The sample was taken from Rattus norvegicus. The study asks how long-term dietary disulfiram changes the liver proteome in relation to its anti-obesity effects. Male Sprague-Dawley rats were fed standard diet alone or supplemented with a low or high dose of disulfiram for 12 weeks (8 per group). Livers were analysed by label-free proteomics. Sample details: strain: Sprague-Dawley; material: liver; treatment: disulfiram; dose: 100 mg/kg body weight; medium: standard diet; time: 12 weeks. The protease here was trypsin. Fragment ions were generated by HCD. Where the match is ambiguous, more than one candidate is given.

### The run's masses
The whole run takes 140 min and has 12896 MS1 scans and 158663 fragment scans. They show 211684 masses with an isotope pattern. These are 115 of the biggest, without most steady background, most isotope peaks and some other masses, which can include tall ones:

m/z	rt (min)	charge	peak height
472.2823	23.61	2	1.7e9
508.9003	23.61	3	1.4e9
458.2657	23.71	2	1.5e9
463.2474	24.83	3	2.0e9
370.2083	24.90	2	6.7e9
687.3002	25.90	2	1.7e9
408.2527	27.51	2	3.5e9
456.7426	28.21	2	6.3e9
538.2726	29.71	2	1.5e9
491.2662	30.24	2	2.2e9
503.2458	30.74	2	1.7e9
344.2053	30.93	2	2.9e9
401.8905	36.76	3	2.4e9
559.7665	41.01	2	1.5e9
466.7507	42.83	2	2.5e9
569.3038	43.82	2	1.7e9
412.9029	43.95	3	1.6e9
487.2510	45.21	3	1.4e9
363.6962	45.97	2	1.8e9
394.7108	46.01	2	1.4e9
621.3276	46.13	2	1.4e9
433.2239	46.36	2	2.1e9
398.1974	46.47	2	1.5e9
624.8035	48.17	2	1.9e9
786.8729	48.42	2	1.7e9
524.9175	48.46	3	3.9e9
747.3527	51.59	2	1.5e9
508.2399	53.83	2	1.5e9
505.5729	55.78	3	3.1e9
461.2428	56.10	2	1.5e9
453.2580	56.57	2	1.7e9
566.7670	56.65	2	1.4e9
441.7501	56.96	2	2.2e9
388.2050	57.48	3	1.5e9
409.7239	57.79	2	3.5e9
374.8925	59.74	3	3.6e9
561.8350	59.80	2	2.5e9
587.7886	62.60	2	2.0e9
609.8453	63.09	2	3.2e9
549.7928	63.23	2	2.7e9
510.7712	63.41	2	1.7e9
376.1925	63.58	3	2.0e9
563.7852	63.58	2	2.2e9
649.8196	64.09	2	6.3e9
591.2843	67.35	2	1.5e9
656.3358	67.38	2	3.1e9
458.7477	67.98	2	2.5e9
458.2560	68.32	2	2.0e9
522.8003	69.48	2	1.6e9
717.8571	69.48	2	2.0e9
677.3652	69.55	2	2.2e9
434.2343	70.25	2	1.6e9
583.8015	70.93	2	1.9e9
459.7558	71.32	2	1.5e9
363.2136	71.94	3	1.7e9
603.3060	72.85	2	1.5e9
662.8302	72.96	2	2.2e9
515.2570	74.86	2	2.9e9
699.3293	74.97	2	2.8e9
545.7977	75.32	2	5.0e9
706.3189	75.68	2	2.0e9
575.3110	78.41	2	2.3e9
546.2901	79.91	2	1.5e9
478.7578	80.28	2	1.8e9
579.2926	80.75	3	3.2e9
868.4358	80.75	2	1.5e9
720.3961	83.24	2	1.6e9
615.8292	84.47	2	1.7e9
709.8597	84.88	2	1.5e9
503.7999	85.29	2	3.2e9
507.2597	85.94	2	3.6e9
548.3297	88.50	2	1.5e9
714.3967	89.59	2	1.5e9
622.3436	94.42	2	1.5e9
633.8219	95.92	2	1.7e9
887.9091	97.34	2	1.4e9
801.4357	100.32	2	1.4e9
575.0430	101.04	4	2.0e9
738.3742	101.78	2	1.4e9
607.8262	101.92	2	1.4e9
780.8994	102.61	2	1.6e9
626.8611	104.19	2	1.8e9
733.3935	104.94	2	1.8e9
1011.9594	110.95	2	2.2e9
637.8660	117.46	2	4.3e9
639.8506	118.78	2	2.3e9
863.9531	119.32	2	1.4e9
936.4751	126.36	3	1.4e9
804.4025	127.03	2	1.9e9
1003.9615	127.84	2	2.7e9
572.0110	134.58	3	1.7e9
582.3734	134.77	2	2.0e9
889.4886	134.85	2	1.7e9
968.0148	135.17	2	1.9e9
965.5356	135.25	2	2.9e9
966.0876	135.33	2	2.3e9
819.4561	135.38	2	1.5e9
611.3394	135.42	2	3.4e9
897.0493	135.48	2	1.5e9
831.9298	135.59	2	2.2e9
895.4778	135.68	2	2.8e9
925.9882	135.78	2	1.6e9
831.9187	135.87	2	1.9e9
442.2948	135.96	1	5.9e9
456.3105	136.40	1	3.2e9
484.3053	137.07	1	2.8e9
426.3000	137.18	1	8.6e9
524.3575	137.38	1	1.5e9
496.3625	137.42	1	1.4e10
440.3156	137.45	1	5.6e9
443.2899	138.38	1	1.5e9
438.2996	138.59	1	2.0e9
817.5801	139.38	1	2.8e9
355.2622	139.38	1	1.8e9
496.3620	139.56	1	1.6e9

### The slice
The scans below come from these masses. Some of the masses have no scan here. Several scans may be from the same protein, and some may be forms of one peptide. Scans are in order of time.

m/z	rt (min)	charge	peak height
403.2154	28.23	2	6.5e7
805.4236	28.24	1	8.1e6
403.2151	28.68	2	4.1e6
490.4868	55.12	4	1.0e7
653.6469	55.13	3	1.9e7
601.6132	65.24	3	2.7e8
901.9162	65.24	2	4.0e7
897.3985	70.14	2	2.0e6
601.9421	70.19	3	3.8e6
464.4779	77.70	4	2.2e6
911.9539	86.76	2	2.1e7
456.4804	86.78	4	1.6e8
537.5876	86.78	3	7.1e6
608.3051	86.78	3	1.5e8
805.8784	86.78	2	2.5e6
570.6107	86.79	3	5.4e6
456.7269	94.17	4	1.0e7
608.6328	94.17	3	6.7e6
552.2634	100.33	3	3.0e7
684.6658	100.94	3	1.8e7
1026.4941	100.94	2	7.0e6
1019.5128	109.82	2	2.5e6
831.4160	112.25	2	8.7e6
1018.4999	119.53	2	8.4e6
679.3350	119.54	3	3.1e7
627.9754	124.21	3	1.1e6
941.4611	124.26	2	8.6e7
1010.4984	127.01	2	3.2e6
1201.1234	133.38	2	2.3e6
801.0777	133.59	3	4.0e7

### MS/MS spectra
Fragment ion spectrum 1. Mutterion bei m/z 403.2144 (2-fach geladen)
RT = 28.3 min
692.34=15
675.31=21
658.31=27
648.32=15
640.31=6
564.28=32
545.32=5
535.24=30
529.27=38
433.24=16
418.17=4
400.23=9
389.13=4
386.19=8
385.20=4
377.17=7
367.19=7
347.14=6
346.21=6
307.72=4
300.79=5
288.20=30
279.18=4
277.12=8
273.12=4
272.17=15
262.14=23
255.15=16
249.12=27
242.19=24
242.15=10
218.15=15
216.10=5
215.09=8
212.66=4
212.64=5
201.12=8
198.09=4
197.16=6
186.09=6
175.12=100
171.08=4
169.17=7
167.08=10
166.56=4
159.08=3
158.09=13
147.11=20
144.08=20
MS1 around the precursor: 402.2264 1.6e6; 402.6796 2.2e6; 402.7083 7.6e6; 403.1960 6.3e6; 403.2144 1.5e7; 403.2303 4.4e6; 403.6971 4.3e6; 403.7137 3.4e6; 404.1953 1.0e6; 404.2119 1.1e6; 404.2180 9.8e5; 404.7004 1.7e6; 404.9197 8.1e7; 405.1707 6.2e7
Top candidate: IQMSQAK
Assignment confidence: very strong
Protein: medium-chain acyl-CoA ligase (Acsm1, B5DFA3)
Identified fragments: y1 147.11, y2-NH3 201.12, y2 218.15, b2 242.15, y3 346.21, int(QMS) 347.14, y4 433.24, y5 564.28, y6-NH3 675.31, y6 692.34

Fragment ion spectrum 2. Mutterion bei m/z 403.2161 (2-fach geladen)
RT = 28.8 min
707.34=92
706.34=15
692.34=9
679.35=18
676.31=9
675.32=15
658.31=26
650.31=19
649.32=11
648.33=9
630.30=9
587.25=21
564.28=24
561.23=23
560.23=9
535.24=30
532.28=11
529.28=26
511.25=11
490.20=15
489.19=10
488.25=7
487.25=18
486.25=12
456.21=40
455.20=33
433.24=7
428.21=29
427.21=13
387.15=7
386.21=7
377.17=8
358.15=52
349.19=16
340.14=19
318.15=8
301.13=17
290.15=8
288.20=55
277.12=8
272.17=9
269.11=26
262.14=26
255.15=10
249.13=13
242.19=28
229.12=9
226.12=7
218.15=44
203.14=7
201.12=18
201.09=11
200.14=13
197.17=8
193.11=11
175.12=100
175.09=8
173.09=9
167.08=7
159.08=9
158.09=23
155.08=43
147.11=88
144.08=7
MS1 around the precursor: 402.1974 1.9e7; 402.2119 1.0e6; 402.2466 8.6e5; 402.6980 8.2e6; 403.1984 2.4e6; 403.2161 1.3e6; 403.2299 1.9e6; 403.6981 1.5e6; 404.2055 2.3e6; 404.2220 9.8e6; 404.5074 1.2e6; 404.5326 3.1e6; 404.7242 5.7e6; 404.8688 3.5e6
The same precursor as scan 1. Recurring here: scan 1's y1, y2, y4, y5 and y6.
Top candidate: IQMSQAK
Assignment confidence: strong
Protein: medium-chain acyl-CoA ligase (Acsm1, B5DFA3)
Identified fragments: y1 147.11, y2-H2O 200.14, y2-NH3 201.12, y2 218.15, y4 433.24, y5 564.28, y6-NH3 675.32, y6 692.34

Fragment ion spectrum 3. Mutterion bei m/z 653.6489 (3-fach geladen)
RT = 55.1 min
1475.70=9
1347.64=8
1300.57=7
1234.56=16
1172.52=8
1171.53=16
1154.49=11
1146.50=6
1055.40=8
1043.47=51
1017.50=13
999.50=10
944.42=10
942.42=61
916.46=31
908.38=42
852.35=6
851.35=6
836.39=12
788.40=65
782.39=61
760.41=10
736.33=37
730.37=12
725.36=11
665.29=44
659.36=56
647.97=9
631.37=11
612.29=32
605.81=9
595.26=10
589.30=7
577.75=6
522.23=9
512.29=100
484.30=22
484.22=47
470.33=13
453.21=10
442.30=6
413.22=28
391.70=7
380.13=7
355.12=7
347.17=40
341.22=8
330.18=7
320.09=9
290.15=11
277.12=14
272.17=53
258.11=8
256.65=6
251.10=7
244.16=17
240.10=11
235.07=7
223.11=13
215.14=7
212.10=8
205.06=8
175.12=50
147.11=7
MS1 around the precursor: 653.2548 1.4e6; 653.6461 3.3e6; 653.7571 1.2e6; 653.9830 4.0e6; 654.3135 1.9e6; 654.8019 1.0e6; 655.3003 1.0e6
Top candidate: RAANVFEQTC[Carbamidomethyl]GLQHGDR
Assignment confidence: very strong
Protein: medium-chain acyl-CoA ligase (Acsm1, B5DFA3)
Identified fragments: y1 175.12, int(EQ-H2O) 240.10, b5^2+ 256.65, int(EQ) 258.11, int(FE) 277.12, y2 290.15, b6^2+ 330.18, y3 347.17, y7^2+ 391.70, b4 413.22, y4 484.22, a5 484.30, b5 512.29, y9^2+ 522.23, y10-NH3^2+ 577.75, y5-NH3 595.26, y5 612.29, a6 631.37, parent-NH3^3+ 647.97, b6 659.36, y6 725.36, a7 760.41, y7 782.39, b7 788.40, b8 916.46, y8 942.42, b9-H2O 999.50, b9 1017.50, y9 1043.47, y10-NH3 1154.49, y10 1171.53, b11 1234.56, y11 1300.57, b12 1347.64, b13 1475.70
Apparently also in the isolation window: YSM[Oxidation]GDAPDYDR (2+), giving b2 251.10, y3 453.21, y5 665.29, y6 736.33, y7 851.35, y8 908.38, y9 1055.40

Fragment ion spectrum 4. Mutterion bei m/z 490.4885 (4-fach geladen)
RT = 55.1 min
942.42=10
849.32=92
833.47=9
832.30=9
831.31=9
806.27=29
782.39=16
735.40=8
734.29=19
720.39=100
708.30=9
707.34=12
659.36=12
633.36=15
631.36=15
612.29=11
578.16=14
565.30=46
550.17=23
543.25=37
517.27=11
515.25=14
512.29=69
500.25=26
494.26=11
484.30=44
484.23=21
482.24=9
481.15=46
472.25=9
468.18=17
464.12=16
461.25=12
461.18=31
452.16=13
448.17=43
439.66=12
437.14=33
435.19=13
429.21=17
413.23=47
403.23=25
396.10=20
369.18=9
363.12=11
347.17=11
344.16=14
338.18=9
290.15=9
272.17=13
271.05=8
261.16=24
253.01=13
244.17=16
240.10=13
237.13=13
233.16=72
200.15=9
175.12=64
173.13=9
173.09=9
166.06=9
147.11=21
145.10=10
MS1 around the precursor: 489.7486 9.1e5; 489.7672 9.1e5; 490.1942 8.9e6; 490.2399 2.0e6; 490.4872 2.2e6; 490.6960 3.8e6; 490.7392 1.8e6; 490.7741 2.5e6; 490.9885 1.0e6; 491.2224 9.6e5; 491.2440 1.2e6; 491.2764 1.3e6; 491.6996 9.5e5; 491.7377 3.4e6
The same neutral mass as scan 3, at another charge and at about the same time. The peaks in common include that scan's b6, y1, y2, y3, y4, y5, y7 and y8.
Top candidate: RAANVFEQTC[Carbamidomethyl]GLQHGDR
Assignment confidence: very strong
Protein: medium-chain acyl-CoA ligase (Acsm1, B5DFA3)
Identified fragments: y1 175.12, a2 200.15, y2 290.15, y3 347.17, b4 413.23, y4 484.23, a5 484.30, b5 512.29, y5 612.29, b6 659.36, y7 782.39, y8 942.42

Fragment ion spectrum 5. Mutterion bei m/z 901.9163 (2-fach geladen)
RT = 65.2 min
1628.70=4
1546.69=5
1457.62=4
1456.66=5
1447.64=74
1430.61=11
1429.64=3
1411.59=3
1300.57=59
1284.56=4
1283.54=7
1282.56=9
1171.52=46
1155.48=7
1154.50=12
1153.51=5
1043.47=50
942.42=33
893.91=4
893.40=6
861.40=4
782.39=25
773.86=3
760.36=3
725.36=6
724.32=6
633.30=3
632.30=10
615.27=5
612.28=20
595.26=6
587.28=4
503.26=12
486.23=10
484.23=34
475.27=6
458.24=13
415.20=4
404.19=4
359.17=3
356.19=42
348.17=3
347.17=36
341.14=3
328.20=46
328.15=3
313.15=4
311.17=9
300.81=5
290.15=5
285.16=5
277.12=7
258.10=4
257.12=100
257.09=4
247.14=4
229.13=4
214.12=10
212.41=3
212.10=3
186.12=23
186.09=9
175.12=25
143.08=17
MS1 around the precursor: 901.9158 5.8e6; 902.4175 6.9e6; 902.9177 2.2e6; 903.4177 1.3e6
Against scan 3, the neutral mass is about 156.11 Da lighter. The peaks in common include that scan's y4, y5, y6, y7, y8, y9, y10 and y11. Moved by the same mass: that scan's b4 to 257.12 (b3 here), b5 to 356.19 (b4 here), b6 to 503.26 (b5 here), b7 to 632.30 (b6 here), b8 to 760.36 (b7 here).
Top candidate: AANVFEQTC[Carbamidomethyl]GLQHGDR
Assignment confidence: very strong
Protein: medium-chain acyl-CoA ligase (Acsm1, B5DFA3)
Identified fragments: b2 143.08, y1 175.12, int(AN) 186.09, int(NV-CO) 186.12, int(NV) 214.12, a3 229.13, int(VF) 247.14, b3 257.12, int(FE) 277.12, int(ANV) 285.16, y2 290.15, a4 328.20, y3 347.17, b4 356.19, a5 475.27, y4 484.23, b5-NH3 486.23, b5 503.26, y5-NH3 595.26, y5 612.28, b6-NH3 615.27, b6 632.30, y12^2+ 724.32, y6 725.36, b7 760.36, y13^2+ 773.86, y7 782.39, b8 861.40, parent-NH3^2+ 893.40, y8 942.42, y9 1043.47, y10-H2O 1153.51, y10-NH3 1154.50, y10 1171.52, y11-H2O 1282.56, y11-NH3 1283.54, y11 1300.57, y12-NH3 1430.61, y12 1447.64, b13 1456.66, y13 1546.69, b15 1628.70

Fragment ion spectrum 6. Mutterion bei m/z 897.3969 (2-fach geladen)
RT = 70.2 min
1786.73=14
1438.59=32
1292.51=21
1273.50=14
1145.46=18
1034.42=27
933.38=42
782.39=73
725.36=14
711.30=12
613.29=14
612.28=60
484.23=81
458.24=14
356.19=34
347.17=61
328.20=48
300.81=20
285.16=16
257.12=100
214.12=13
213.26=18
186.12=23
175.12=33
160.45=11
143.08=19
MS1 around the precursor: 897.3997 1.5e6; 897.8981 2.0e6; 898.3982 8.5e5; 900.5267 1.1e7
Relative to scan 5, the neutral mass is about 9.04 Da lighter. Shared peaks include that scan's b3, b4, y1, y3, y4, y5, y6 and y7. Moved by the same mass: that scan's y8 to 933.38, y9 to 1034.42, y12 to 1438.59.
Top candidate: AANVFEQTC[Trioxidation]GLQHGDR
Assignment confidence: strong
Protein: medium-chain acyl-CoA ligase (Acsm1, B5DFA3)
Identified fragments: b2 143.08, y1 175.12, int(NV-CO) 186.12, int(NV) 214.12, b3 257.12, int(ANV) 285.16, a4 328.20, y3 347.17, b4 356.19, y4 484.23, y5 612.28, y12-NH3^2+ 711.30, y6 725.36, y7 782.39, y8 933.38, y9 1034.42, y10-NH3 1145.46, y11-H2O 1273.50, y12 1438.59

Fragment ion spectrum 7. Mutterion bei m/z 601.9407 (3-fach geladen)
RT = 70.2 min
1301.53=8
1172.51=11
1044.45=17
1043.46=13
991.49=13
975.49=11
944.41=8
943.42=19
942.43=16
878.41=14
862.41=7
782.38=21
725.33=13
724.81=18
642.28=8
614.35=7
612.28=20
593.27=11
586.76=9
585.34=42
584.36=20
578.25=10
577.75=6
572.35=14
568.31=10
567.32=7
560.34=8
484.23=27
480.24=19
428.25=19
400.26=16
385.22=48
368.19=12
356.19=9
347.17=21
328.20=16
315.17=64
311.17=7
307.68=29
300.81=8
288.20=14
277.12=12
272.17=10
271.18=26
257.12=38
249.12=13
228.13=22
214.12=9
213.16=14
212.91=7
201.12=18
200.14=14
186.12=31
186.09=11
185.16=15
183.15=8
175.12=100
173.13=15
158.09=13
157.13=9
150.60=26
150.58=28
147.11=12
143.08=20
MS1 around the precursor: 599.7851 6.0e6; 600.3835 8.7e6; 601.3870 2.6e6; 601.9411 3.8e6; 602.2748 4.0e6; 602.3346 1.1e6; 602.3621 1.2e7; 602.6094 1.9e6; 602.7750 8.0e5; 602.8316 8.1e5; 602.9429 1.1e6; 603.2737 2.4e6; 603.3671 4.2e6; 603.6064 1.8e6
Against scan 5, this peptide measures about 0.98 Da heavier. The peaks in common include that scan's b4, y1, y3, y4, y5, y7, y8 and y9. Shifted by that mass, divided by the ion's charge: that scan's y10 to 1172.51, y11 to 1301.53, y12^2+ to 724.81.
Top candidate: AANVFEQ[Deamidated]TC[Carbamidomethyl]GLQHGDR
Assignment confidence: strong
Protein: medium-chain acyl-CoA ligase (Acsm1, B5DFA3)
Identified fragments: b2 143.08, y1-NH3 158.09, y1 175.12, b3 257.12, a4 328.20, y3 347.17, b4 356.19, y4 484.23, y10-H2O^2+ 577.75, y10-NH3^2+ 578.25, y10^2+ 586.76, y5 612.28, y11-H2O^2+ 642.28, y12^2+ 724.81, y7 782.38, y8 942.43, y9 1043.46, y10 1172.51, y11 1301.53

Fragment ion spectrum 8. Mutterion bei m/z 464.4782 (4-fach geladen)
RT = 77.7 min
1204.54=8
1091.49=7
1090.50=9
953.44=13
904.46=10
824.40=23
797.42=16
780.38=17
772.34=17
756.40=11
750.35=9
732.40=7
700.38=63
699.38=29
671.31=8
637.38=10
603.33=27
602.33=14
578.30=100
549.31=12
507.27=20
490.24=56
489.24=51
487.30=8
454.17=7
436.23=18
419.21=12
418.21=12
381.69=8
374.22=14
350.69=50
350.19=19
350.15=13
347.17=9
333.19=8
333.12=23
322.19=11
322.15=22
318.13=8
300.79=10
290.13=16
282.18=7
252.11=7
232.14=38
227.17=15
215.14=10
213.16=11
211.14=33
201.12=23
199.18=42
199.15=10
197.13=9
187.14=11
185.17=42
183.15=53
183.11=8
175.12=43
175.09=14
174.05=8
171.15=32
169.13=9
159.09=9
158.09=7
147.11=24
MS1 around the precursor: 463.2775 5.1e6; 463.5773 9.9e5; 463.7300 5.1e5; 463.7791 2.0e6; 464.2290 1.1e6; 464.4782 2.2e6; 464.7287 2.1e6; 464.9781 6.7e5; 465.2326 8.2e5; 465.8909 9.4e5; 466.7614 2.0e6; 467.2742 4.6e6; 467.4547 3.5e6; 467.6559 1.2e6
Top candidate: IVVSDHNHEGW[Dioxidation]LNFR
Assignment confidence: strong
Protein: medium-chain acyl-CoA ligase (Acsm1, B5DFA3)
Identified fragments: y1-NH3 158.09, imm(W) 159.09, y1 175.12, a2 185.17, b2 213.16, y2 322.19, y3-NH3 419.21, y3 436.23, y4 549.31, y10^2+ 671.31, y5-NH3 750.35, y12^2+ 772.34, y6 824.40, y7 953.44, y8 1090.50, y9 1204.54

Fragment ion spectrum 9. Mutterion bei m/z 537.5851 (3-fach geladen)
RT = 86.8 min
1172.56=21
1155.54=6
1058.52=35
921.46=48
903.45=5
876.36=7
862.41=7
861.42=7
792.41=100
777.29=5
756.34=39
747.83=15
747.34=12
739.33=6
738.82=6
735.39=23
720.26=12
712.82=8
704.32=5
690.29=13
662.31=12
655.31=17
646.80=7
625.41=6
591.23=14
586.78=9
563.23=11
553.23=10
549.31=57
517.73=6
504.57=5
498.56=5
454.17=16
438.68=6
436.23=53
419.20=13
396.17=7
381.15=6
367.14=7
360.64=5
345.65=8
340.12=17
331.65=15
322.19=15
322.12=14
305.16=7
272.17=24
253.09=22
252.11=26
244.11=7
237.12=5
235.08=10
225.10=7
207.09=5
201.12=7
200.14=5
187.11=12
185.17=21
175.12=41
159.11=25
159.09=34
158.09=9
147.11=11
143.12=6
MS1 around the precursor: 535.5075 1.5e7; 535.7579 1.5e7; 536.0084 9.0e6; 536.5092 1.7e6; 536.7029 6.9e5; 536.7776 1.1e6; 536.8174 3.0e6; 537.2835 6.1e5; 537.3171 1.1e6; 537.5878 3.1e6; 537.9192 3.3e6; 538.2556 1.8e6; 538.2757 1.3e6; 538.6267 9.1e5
Relative to scan 8, this peptide measures about 244.15 Da lighter. The peaks in common include that scan's y1, y2, y3 and y4.
Top candidate: VSDHNHEGWLNFR
Assignment confidence: very strong
Protein: medium-chain acyl-CoA ligase (Acsm1, B5DFA3)
Identified fragments: y1-NH3 158.09, imm(W) 159.09, a2 159.11, y1 175.12, b2 187.11, int(DH-CO) 225.10, int(GW) 244.11, int(HN) 252.11, int(DH) 253.09, y2-NH3 305.16, int(SDH-H2O) 322.12, y2 322.19, int(SDH) 340.12, b6^2+ 345.65, int(DHN) 367.14, int(NHE) 381.15, y3-NH3 419.20, y3 436.23, b8^2+ 438.68, int(SDHN) 454.17, y12^3+ 504.57, y4 549.31, b5 553.23, y9^2+ 586.78, y10-NH3^2+ 646.80, y10^2+ 655.31, b6 690.29, y11-NH3^2+ 704.32, y11^2+ 712.82, y5 735.39, y12-H2O^2+ 747.34, y12-NH3^2+ 747.83, y12^2+ 756.34, y6 792.41, b8 876.36, y7-H2O 903.45, y7 921.46, y8 1058.52, y9-NH3 1155.54, y9 1172.56

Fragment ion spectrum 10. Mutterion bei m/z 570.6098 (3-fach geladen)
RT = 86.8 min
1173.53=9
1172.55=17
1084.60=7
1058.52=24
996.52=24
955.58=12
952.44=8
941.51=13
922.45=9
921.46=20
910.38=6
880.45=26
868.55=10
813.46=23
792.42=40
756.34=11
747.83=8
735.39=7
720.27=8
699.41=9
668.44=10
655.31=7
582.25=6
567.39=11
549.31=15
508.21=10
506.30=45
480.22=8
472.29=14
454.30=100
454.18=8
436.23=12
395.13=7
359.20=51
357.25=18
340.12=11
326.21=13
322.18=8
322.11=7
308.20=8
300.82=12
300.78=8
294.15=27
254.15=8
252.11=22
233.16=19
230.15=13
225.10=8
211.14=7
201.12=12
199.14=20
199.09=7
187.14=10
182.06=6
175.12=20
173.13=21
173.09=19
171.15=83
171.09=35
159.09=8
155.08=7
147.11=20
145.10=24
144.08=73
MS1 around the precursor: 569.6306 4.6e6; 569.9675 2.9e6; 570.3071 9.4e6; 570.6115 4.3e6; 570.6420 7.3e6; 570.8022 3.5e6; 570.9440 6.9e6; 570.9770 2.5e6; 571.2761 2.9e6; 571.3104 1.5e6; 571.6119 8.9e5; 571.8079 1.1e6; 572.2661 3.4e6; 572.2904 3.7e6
Compared with scan 9, the neutral mass is about 99.07 Da heavier. The two peak together, so the shorter may have broken off the longer in the ion source. The peaks in common include scan 9's y4, y5, y6, y7, y8, y9, y10^2+ and y12^2+.
Top candidate: VVSDHNHEGWLNFR
Assignment confidence: very strong
Protein: medium-chain acyl-CoA ligase (Acsm1, B5DFA3)
Identified fragments: imm(W) 159.09, a2 171.15, y1 175.12, b2 199.14, int(SDH-H2O) 322.11, y2 322.18, int(SDH) 340.12, y3 436.23, y4 549.31, y10^2+ 655.31, y5 735.39, y12-NH3^2+ 747.83, y12^2+ 756.34, y6 792.42, y7 921.46, y8 1058.52, y9 1172.55

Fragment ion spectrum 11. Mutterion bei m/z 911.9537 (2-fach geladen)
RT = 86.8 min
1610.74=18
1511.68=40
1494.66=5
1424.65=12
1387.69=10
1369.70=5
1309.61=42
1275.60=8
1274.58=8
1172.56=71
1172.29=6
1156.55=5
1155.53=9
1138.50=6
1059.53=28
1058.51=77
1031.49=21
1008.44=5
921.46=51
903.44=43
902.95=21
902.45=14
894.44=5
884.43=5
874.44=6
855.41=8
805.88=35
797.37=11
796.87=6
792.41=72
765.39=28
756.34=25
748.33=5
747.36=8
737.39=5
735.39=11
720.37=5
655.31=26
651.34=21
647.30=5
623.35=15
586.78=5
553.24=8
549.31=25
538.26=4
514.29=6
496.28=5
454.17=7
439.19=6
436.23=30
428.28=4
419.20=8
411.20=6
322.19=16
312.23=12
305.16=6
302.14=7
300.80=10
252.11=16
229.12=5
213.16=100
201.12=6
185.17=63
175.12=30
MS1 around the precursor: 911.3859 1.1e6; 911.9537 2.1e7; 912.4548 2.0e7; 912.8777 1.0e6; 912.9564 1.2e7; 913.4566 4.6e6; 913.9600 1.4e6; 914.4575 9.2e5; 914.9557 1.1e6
Relative to scan 8, the neutral mass is about 31.99 Da lighter. Shared peaks include scan 8's b2, y1, y2, y3 and y4. Moved by the same mass, divided by the ion's charge: scan 8's y6 to 792.41, y7 to 921.46, y8 to 1058.51, y9 to 1172.56, y10^2+ to 655.31.
Top candidate: IVVSDHNHEGWLNFR
Assignment confidence: very strong
Protein: medium-chain acyl-CoA ligase (Acsm1, B5DFA3)
Identified fragments: y1 175.12, a2 185.17, b2 213.16, int(HN) 252.11, int(VSD) 302.14, y2-NH3 305.16, b3 312.23, y2 322.19, y3-NH3 419.20, y3 436.23, int(VSDH) 439.19, int(SDHN) 454.17, b5-H2O 496.28, b5 514.29, y4 549.31, y9^2+ 586.78, a6 623.35, b6 651.34, y10^2+ 655.31, y5 735.39, a7 737.39, y12^2+ 756.34, b7 765.39, y6 792.41, y13-H2O^2+ 796.87, y13-NH3^2+ 797.37, y13^2+ 805.88, y14^2+ 855.41, b8-H2O 884.43, b8 902.45, parent-H2O^2+ 902.95, parent-NH3^2+ 903.44, y7 921.46, b9 1031.49, y8 1058.51, y9-NH3 1155.53, y9 1172.56, b11 1274.58, y10 1309.61, b12 1387.69, y11 1424.65, y12-NH3 1494.66, y12 1511.68, y13 1610.74

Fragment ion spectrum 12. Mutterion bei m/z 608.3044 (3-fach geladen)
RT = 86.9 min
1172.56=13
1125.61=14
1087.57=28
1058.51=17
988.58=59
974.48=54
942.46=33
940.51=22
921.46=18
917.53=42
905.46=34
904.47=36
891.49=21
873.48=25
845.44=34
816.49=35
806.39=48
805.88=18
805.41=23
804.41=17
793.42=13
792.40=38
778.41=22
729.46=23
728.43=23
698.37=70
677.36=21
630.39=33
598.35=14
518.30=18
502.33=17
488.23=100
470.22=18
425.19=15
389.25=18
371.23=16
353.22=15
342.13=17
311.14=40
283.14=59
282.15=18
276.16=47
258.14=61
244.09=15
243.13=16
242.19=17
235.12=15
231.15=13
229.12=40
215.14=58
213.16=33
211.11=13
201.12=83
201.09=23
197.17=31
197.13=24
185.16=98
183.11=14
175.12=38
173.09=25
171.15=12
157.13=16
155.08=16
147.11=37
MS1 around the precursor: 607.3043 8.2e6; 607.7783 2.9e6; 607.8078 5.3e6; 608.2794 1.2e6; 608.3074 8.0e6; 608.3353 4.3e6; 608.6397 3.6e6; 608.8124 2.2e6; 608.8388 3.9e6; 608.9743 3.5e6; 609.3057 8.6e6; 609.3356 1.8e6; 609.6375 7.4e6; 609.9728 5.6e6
Same neutral mass as scan 11, in a different charge state and at about the same time. The peaks in common include that scan's b2, y1, y6, y7, y8, y9 and y13^2+.
Top candidate: IVVSDHNHEGWLNFR
Assignment confidence: strong
Protein: medium-chain acyl-CoA ligase (Acsm1, B5DFA3)
Identified fragments: y1 175.12, a2 185.16, b2 213.16, y6 792.40, y13^2+ 805.88, y7 921.46, y8 1058.51, y9 1172.56
Apparently also in the isolation window: EVATSVQLTLR (2+), giving b2 229.12, y3 389.25, b5 488.23, y4 502.33, y5 630.39, y7 816.49, y9 988.58

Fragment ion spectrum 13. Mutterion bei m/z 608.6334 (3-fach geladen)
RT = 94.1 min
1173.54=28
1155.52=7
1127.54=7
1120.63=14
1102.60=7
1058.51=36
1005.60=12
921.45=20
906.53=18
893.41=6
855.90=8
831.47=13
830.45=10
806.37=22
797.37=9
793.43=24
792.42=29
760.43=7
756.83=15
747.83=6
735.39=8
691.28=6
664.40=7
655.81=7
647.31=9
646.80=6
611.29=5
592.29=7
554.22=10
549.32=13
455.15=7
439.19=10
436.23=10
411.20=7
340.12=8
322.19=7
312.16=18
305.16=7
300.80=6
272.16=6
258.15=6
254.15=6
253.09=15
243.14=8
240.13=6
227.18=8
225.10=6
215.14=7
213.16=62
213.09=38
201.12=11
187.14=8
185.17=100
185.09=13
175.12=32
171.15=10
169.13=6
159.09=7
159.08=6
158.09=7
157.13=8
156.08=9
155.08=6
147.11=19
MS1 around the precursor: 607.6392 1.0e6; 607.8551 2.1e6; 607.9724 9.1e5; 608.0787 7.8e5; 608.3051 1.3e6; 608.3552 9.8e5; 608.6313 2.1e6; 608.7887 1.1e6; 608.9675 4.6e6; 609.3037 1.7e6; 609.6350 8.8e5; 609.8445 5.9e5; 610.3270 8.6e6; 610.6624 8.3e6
Relative to scan 11, this peptide measures about 0.99 Da heavier. The peaks in common include that scan's y1, y2, y3, y4, y5, y6, y7 and y8. Moved by the same mass, divided by the ion's charge: that scan's y9 to 1173.54, y10^2+ to 655.81, y12^2+ to 756.83, y13^2+ to 806.37, y14^2+ to 855.90.
Top candidate: IVVSDHN[Deamidated]HEGWLNFR
Assignment confidence: very strong
Protein: medium-chain acyl-CoA ligase (Acsm1, B5DFA3)
Identified fragments: y1-NH3 158.09, imm(W) 159.09, y1 175.12, a2 185.17, b2 213.16, int(DH-CO) 225.10, int(DH) 253.09, y2-NH3 305.16, y2 322.19, int(SDH) 340.12, y3 436.23, int(VSDH) 439.19, int(SDHN[Deamidated]) 455.15, y4 549.32, y10-H2O^2+ 646.80, y10^2+ 655.81, y5 735.39, y12-H2O^2+ 747.83, y12^2+ 756.83, y6 792.42, y13-H2O^2+ 797.37, y13^2+ 806.37, y14^2+ 855.90, y7 921.45, y8 1058.51, y9-H2O 1155.52, y9 1173.54

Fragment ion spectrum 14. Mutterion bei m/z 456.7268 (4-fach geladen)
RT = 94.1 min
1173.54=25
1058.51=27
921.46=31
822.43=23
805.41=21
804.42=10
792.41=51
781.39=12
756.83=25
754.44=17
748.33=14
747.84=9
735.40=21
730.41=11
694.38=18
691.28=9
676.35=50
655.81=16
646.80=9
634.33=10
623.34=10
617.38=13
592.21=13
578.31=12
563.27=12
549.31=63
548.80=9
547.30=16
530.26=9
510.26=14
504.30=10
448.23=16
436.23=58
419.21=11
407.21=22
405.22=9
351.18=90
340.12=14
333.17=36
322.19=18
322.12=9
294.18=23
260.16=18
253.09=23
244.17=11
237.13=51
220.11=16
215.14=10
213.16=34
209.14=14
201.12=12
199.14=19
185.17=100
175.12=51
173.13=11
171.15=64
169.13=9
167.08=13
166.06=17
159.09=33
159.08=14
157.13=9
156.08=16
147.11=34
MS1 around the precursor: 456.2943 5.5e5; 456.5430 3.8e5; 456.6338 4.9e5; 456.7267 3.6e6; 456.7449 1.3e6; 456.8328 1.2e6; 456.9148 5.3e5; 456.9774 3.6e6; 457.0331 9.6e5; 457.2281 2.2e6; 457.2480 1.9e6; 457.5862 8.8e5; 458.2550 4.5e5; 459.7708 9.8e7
Same neutral mass as scan 13, at another charge and at about the same time. Shared peaks include that scan's y4, y5, y6, y7, y8, y9, y10^2+ and y12^2+.
Top candidate: IVVSDHN[Deamidated]HEGWLNFR
Assignment confidence: very strong
Protein: medium-chain acyl-CoA ligase (Acsm1, B5DFA3)
Identified fragments: imm(W) 159.09, int(VV-CO) 171.15, y1 175.12, a2 185.17, int(VV) 199.14, b2 213.16, int(DH) 253.09, int(SDH-H2O) 322.12, y2 322.19, int(SDH) 340.12, y3-NH3 419.21, y3 436.23, y4 549.31, y10-H2O^2+ 646.80, y10^2+ 655.81, y5 735.40, y12-H2O^2+ 747.84, y12-H2O^2+ isotope 748.33, y12^2+ 756.83, y6 792.41, y7 921.46, y8 1058.51, y9 1173.54

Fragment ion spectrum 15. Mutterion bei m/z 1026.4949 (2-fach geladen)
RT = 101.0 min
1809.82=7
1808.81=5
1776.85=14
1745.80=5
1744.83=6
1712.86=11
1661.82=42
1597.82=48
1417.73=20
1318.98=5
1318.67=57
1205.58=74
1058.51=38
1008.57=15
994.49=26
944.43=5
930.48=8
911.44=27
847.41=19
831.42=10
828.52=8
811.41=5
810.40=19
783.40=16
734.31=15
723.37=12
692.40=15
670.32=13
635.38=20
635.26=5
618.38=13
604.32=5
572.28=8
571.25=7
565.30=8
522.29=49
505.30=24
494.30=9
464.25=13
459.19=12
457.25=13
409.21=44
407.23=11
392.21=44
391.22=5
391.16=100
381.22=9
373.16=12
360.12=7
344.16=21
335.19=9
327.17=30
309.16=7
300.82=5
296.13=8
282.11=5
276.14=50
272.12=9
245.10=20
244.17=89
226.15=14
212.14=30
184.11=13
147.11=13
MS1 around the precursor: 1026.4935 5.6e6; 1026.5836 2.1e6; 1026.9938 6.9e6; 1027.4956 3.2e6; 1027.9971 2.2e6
Top candidate: M[Oxidation]KDPM[Oxidation]VIFFTSGTTGYPK
Assignment confidence: very strong
Protein: medium-chain acyl-CoA ligase (Acsm1, B5DFA3)
Identified fragments: y1 147.11, b2-CH4SO 212.14, y2-H2O 226.15, y2 244.17, int(PM[Oxidation]) 245.10, b2 276.14, b3-CH4SO 327.17, int(PM[Oxidation]V) 344.16, int(DPM[Oxidation]) 360.12, b3-H2O 373.16, b3 391.16, y3 407.23, int(PM[Oxidation]VI) 457.25, int(DPM[Oxidation]V) 459.19, y4 464.25, y5 565.30, b5-CH4SO 571.25, b6-CH4SO 670.32, y7 723.37, b6 734.31, y8 810.40, y15^2+ 831.42, b7 847.41, y9 911.44, b17-H2O^2+ 944.43, b8 994.49, y10 1058.51, y11 1205.58, y12 1318.67, y13 1417.73, y15-CH4SO 1597.82, y15 1661.82, y16-CH4SO 1712.86, b16-CH4SO 1744.83, y16 1776.85, b16 1808.81, b16 isotope 1809.82

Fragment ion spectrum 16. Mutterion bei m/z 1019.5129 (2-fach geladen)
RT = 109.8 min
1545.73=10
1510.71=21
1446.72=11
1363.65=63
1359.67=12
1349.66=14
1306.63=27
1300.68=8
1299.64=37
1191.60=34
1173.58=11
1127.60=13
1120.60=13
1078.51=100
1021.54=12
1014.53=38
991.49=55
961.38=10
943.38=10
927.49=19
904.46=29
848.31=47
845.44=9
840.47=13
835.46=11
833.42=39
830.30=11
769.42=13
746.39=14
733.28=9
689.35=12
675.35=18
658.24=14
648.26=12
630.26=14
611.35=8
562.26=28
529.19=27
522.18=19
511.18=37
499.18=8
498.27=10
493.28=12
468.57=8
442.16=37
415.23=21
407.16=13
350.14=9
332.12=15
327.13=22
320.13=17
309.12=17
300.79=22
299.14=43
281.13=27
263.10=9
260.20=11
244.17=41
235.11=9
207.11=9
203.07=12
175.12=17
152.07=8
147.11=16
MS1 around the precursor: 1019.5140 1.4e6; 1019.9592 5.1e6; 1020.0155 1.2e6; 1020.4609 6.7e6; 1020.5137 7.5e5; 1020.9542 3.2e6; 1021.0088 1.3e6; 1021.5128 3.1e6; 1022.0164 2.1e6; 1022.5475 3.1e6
Top candidate: RGPGPALWWVNDQGDEIK
Assignment confidence: weak
Protein: medium-chain acyl-CoA ligase (Acsm1, B5DFA3), if the peptide is right
Identified fragments: y1 147.11, y2 260.20, b12^2+ 675.35, y6 689.35, b8 835.46, b9 1021.54, b10 1120.60, b12 1349.66

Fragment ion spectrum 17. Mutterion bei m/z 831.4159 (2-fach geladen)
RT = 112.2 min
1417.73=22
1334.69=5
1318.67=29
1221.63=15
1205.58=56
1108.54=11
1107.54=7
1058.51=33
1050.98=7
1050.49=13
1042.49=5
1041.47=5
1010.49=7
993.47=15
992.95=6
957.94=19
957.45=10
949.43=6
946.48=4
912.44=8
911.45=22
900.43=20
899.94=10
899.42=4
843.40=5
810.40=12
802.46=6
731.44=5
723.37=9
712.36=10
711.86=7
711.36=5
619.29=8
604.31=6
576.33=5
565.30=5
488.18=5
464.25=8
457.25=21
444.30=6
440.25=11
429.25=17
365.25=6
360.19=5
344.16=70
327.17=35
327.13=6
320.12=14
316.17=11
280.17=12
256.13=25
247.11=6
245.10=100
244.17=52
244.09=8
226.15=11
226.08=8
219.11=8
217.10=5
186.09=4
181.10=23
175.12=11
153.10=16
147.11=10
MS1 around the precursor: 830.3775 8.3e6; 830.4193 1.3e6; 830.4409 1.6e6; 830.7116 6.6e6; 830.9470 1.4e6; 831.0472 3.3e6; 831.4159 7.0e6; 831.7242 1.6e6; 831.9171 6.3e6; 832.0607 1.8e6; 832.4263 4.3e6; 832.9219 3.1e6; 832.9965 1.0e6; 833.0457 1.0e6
Relative to scan 15, the neutral mass is about 390.16 Da lighter. Recurring here: that scan's y5, y7, y8, y9, y10, y11, y12 and y13. Shifted by that mass: scan 15's b7 to 457.25 (b4 here), b8 to 604.31 (b5 here).
Top candidate: PM[Oxidation]VIFFTSGTTGYPK
Assignment confidence: strong
Lower-ranked matches: P[Oxidation]MVIFFTSGTTGYPK (very weak)
Protein: medium-chain acyl-CoA ligase (Acsm1, B5DFA3)
Identified fragments (top candidate): y1 147.11, b2-CH4SO 181.10, a2 217.10, int(M[Oxidation]V-CO) 219.11, y2-H2O 226.15, y2 244.17, b2 245.10, int(M[Oxidation]V) 247.11, b3-CH4SO 280.17, a3 316.17, b3 344.16, int(M[Oxidation]VI) 360.19, a4 429.25, b4 457.25, y4 464.25, y5 565.30, b5 604.31, y7 723.37, y8 810.40, y9 911.45, y10 1058.51, y11 1205.58, y12 1318.67, y13 1417.73

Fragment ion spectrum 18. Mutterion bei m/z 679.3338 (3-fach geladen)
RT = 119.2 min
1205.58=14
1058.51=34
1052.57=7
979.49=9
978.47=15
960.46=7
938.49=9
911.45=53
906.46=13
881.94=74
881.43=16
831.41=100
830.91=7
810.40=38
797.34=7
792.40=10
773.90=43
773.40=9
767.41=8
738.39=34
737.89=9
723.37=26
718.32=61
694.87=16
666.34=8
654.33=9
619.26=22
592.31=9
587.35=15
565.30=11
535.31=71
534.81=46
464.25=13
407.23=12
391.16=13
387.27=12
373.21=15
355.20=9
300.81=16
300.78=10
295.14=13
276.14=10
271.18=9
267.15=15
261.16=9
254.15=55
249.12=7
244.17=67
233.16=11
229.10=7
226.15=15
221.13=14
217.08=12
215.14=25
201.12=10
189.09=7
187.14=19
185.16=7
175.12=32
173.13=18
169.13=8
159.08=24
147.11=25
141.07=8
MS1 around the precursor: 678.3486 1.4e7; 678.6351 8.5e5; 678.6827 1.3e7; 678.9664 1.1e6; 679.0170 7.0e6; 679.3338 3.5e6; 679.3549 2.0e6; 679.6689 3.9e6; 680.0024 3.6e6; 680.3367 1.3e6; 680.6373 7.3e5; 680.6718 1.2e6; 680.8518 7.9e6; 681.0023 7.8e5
Against scan 15, the neutral mass is about 16.00 Da lighter. Shared peaks include scan 15's y3, y4, y5, y7, y8, y9, y10 and y11. Shifted by that mass: scan 15's b6 to 718.32, b7 to 831.41, b8 to 978.47.
Top candidate: M[Oxidation]KDPMVIFFTSGTTGYPK
Assignment confidence: very strong
Protein: medium-chain acyl-CoA ligase (Acsm1, B5DFA3)
Identified fragments: int(GT-H2O) 141.07, y1 147.11, int(GT) 159.08, int(TS) 189.09, int(FT-CO) 221.13, y2-H2O 226.15, int(PM) 229.10, int(IF-CO) 233.16, y2 244.17, int(FT) 249.12, int(IF) 261.16, int(FF-CO) 267.15, b2 276.14, int(FF) 295.14, b3 391.16, y3 407.23, y4 464.25, y5 565.30, b5 619.26, b6-CH4SO 654.33, y6 666.34, b6 718.32, y7 723.37, b7-CH4SO 767.41, y8-H2O 792.40, y8 810.40, b7 831.41, y9 911.45, b8-H2O 960.46, b8 978.47, y10 1058.51, y11 1205.58

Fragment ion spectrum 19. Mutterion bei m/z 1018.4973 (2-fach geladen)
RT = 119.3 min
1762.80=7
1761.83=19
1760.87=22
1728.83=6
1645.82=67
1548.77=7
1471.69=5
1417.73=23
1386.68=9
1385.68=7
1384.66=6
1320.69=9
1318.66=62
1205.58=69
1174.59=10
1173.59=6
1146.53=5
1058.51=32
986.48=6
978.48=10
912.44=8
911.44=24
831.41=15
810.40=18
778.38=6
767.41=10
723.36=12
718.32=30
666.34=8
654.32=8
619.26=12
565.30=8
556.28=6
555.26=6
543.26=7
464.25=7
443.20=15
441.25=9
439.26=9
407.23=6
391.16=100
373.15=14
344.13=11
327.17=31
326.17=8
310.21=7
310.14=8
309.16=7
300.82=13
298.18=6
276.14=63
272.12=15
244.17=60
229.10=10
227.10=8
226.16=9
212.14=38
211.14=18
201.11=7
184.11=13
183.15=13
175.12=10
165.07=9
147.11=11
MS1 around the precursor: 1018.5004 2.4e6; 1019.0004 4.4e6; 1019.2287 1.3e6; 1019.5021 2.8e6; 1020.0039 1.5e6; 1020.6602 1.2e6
The same neutral mass as scan 18, in a different charge state and at about the same time. Recurring here: that scan's y4, y5, y6, y7, y8, y9, y10 and y11.
Top candidate: M[Oxidation]KDPMVIFFTSGTTGYPK
Assignment confidence: very strong
Protein: medium-chain acyl-CoA ligase (Acsm1, B5DFA3)
Identified fragments: y1 147.11, int(PM-CO) 201.11, b2-CH4SO 212.14, y2-H2O 226.16, int(PM) 229.10, y2 244.17, b2 276.14, b3-CH4SO 327.17, int(DPM) 344.13, b3-H2O 373.15, b3 391.16, y3 407.23, int(PMVI) 441.25, int(DPMV) 443.20, y4 464.25, b5-CH4SO 555.26, y5 565.30, b5 619.26, b6-CH4SO 654.32, y6 666.34, b6 718.32, y7 723.36, b7-CH4SO 767.41, b14-NH3^2+ 778.38, y8 810.40, b7 831.41, y9 911.44, b8 978.48, y10 1058.51, y11 1205.58, y12 1318.66, y13 1417.73, b13 1471.69, y14 1548.77, y15 1645.82, b16-CH4SO 1728.83, y16 1760.87

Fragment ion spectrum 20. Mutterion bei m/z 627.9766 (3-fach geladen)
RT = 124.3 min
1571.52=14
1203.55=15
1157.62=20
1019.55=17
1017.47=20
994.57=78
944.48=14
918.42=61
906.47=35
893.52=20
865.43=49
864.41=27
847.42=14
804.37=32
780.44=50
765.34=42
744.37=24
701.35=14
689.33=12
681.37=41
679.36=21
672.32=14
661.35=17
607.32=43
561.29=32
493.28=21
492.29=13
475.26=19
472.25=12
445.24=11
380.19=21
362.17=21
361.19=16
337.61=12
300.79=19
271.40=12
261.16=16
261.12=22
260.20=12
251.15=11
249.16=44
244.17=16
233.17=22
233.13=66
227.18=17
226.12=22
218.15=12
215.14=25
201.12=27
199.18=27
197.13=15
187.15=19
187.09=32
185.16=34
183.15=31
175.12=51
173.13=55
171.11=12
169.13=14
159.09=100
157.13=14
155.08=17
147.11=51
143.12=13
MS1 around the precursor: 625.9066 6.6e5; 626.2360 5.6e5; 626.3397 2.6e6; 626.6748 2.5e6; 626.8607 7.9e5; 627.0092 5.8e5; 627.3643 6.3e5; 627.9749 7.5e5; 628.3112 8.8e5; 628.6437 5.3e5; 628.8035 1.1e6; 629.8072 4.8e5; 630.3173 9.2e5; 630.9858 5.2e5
Top candidate: GPGPALWWVNDQGDEIK
Assignment confidence: very strong
Protein: medium-chain acyl-CoA ligase (Acsm1, B5DFA3)
Identified fragments: y1 147.11, b2 155.08, imm(W) 159.09, int(GPA) 226.12, y2 260.20, b5 380.19, b6-H2O 475.26, b6 493.28, y5 561.29, b7-H2O 661.35, y6-NH3 672.32, b7 679.36, y6 689.33, y7 804.37, b8-H2O 847.42, y15^2+ 864.41, b8 865.43, y8 918.42, y9 1017.47, y10 1203.55

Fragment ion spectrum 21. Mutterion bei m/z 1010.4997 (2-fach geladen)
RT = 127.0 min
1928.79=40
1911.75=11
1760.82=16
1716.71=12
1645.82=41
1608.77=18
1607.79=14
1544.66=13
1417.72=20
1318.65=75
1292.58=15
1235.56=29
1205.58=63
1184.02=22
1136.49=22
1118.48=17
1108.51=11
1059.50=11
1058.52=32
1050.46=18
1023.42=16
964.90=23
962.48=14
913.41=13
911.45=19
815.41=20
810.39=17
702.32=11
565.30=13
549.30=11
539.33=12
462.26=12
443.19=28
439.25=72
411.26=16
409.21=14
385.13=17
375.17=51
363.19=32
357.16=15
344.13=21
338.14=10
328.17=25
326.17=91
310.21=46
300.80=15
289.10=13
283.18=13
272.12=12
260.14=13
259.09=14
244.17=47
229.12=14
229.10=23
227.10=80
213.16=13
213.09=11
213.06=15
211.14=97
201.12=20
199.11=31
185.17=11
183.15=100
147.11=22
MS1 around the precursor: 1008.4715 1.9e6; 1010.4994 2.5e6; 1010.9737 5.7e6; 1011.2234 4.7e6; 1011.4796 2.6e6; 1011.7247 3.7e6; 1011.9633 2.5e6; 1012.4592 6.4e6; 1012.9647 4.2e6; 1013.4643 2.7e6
Against scan 18, this peptide measures about 15.99 Da lighter. Recurring here: scan 18's y1, y2, y5, y8, y9, y10 and y11. Moved by the same mass: scan 18's b2 to 260.14, b3 to 375.17, b7 to 815.41, b8 to 962.48.
Top candidate: MKDPMVIFFTSGTTGYPK
Assignment confidence: very strong
Protein: medium-chain acyl-CoA ligase (Acsm1, B5DFA3)
Identified fragments: y1 147.11, y2 244.17, b2 260.14, int(PMV) 328.17, int(DPM) 344.13, b3-H2O 357.16, b3 375.17, int(DPMV) 443.19, y5 565.30, y8 810.39, b7 815.41, y9 911.45, b8 962.48, y10 1058.52, y11 1205.58, y12 1318.65, y13 1417.72, y15 1645.82, y16 1760.82

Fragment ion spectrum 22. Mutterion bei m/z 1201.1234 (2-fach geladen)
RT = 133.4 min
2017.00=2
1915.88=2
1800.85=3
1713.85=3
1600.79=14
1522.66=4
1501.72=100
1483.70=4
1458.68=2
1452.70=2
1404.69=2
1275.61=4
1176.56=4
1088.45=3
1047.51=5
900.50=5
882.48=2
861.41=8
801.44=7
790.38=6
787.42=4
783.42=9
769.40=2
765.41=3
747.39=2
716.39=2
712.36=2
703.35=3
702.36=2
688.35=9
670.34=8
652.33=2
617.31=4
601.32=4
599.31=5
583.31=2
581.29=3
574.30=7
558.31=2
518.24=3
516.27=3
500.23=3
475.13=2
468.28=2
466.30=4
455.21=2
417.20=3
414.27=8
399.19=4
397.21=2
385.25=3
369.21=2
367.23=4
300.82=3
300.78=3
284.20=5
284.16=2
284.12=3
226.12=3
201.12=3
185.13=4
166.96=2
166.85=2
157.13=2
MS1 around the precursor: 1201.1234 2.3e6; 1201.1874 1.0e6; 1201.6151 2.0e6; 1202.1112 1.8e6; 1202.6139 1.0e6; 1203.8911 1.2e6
Top candidate: AIVTTDSLVPEVESVASEC[Carbamidomethyl]PGLK
Assignment confidence: strong
Protein: medium-chain acyl-CoA ligase (Acsm1, B5DFA3)
Identified fragments: a2 157.13, b2 185.13, int(VT) 201.12, b3 284.20, b4-H2O 367.23, b4 385.25, y4 414.27, int(VTTD) 417.20, int(PEVE) 455.21, b5-H2O 468.28, y5 574.30, b6-H2O 583.31, b6 601.32, b7-H2O 670.34, b7 688.35, y6 703.35, b8-H2O 783.42, y7 790.38, b8 801.44, y8 861.41, b9-H2O 882.48, b9 900.50, y10 1047.51, y11 1176.56, y12 1275.61, y13 1404.69, y14-H2O 1483.70, y14 1501.72, y15 1600.79, y16 1713.85, y19 2017.00

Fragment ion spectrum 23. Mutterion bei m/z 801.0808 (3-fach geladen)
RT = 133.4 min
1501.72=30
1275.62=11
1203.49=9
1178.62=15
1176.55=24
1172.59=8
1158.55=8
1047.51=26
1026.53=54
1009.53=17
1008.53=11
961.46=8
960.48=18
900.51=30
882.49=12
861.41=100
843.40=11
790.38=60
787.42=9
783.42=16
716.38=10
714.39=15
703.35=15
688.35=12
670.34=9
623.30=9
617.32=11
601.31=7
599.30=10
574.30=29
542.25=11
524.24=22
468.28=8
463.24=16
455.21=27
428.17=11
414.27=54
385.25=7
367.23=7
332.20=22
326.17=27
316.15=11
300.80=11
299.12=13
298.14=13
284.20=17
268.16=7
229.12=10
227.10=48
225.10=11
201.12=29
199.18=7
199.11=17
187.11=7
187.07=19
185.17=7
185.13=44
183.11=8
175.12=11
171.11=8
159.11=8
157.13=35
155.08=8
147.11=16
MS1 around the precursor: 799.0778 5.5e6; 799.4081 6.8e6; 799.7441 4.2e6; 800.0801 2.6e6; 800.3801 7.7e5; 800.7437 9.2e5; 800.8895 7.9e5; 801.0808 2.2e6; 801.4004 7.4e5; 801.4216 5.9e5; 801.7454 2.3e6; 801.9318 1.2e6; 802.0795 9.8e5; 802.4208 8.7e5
The same neutral mass as scan 22, at another charge and at about the same time. Shared peaks include scan 22's y5, y6, y7, y8, y10, y11, y12 and y14.
Top candidate: AIVTTDSLVPEVESVASEC[Carbamidomethyl]PGLK
Assignment confidence: very strong
Protein: medium-chain acyl-CoA ligase (Acsm1, B5DFA3)
Identified fragments: y1 147.11, int(PG) 155.08, a2 157.13, y3^2+ 159.11, int(VA) 171.11, int(VT-H2O) 183.11, b2 185.13, int(SV) 187.11, int(PE-CO) 199.11, int(VT) 201.12, int(PE) 227.10, int(EV) 229.12, int(PGL) 268.16, b3 284.20, int(DSL-H2O) 298.14, int(DSL) 316.15, int(VPE) 326.17, b4-H2O 367.23, y4 414.27, int(PEVE) 455.21, b5-H2O 468.28, int(PEVES) 542.25, y5 574.30, b6 601.31, b7-H2O 670.34, b7 688.35, y6 703.35, b8-H2O 783.42, y7 790.38, y8-H2O 843.40, y8 861.41, b9-H2O 882.49, b9 900.51, y9 960.48, y10 1047.51, y11-H2O 1158.55, y11 1176.55, y12 1275.62, y14 1501.72

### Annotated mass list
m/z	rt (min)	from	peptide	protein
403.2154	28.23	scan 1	IQMSQAK	Acsm1
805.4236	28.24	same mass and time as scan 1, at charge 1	IQMSQAK	Acsm1
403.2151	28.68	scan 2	IQMSQAK	Acsm1
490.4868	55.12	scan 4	RAANVFEQTC[Carbamidomethyl]GLQHGDR	Acsm1
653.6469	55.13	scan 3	RAANVFEQTC[Carbamidomethyl]GLQHGDR	Acsm1
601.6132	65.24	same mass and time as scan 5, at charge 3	AANVFEQTC[Carbamidomethyl]GLQHGDR	Acsm1
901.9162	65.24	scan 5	AANVFEQTC[Carbamidomethyl]GLQHGDR	Acsm1
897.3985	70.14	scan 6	AANVFEQTC[Trioxidation]GLQHGDR	Acsm1
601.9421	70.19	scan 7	AANVFEQ[Deamidated]TC[Carbamidomethyl]GLQHGDR	Acsm1
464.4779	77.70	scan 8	IVVSDHNHEGW[Dioxidation]LNFR	Acsm1
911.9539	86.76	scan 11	IVVSDHNHEGWLNFR	Acsm1
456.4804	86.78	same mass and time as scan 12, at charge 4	IVVSDHNHEGWLNFR	Acsm1
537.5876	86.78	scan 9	VSDHNHEGWLNFR	Acsm1
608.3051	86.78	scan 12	IVVSDHNHEGWLNFR	Acsm1
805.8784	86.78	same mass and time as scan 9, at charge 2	VSDHNHEGWLNFR	Acsm1
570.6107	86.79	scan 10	VVSDHNHEGWLNFR	Acsm1
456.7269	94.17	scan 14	IVVSDHN[Deamidated]HEGWLNFR	Acsm1
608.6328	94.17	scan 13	IVVSDHN[Deamidated]HEGWLNFR	Acsm1
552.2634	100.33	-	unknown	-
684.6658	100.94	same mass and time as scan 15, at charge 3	M[Oxidation]KDPM[Oxidation]VIFFTSGTTGYPK	Acsm1
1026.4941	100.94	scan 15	M[Oxidation]KDPM[Oxidation]VIFFTSGTTGYPK	Acsm1
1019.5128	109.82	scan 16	RGPGPALWWVNDQGDEIK (uncertain)	Acsm1, if the peptide is right
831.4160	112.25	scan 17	PM[Oxidation]VIFFTSGTTGYPK (site uncertain)	Acsm1
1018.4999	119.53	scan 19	M[Oxidation]KDPMVIFFTSGTTGYPK	Acsm1
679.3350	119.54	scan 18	M[Oxidation]KDPMVIFFTSGTTGYPK	Acsm1
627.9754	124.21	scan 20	GPGPALWWVNDQGDEIK	Acsm1
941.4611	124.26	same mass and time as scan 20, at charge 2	GPGPALWWVNDQGDEIK	Acsm1
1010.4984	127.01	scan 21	MKDPMVIFFTSGTTGYPK	Acsm1
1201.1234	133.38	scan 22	AIVTTDSLVPEVESVASEC[Carbamidomethyl]PGLK	Acsm1
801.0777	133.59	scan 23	AIVTTDSLVPEVESVASEC[Carbamidomethyl]PGLK	Acsm1

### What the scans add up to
- Scans 1, 2, 3, 4, 5, 6, 7, 8, 9, 10, 11, 12, 13, 14, 15, 17, 18, 19, 20, 21, 22 and 23: 10 peptides of medium-chain acyl-CoA ligase (Acsm1, B5DFA3). These scans cover residues 69-85, 97-113, 154-183, 186-200 and 217-234 of its 577 residues. Scan 16 may belong here too.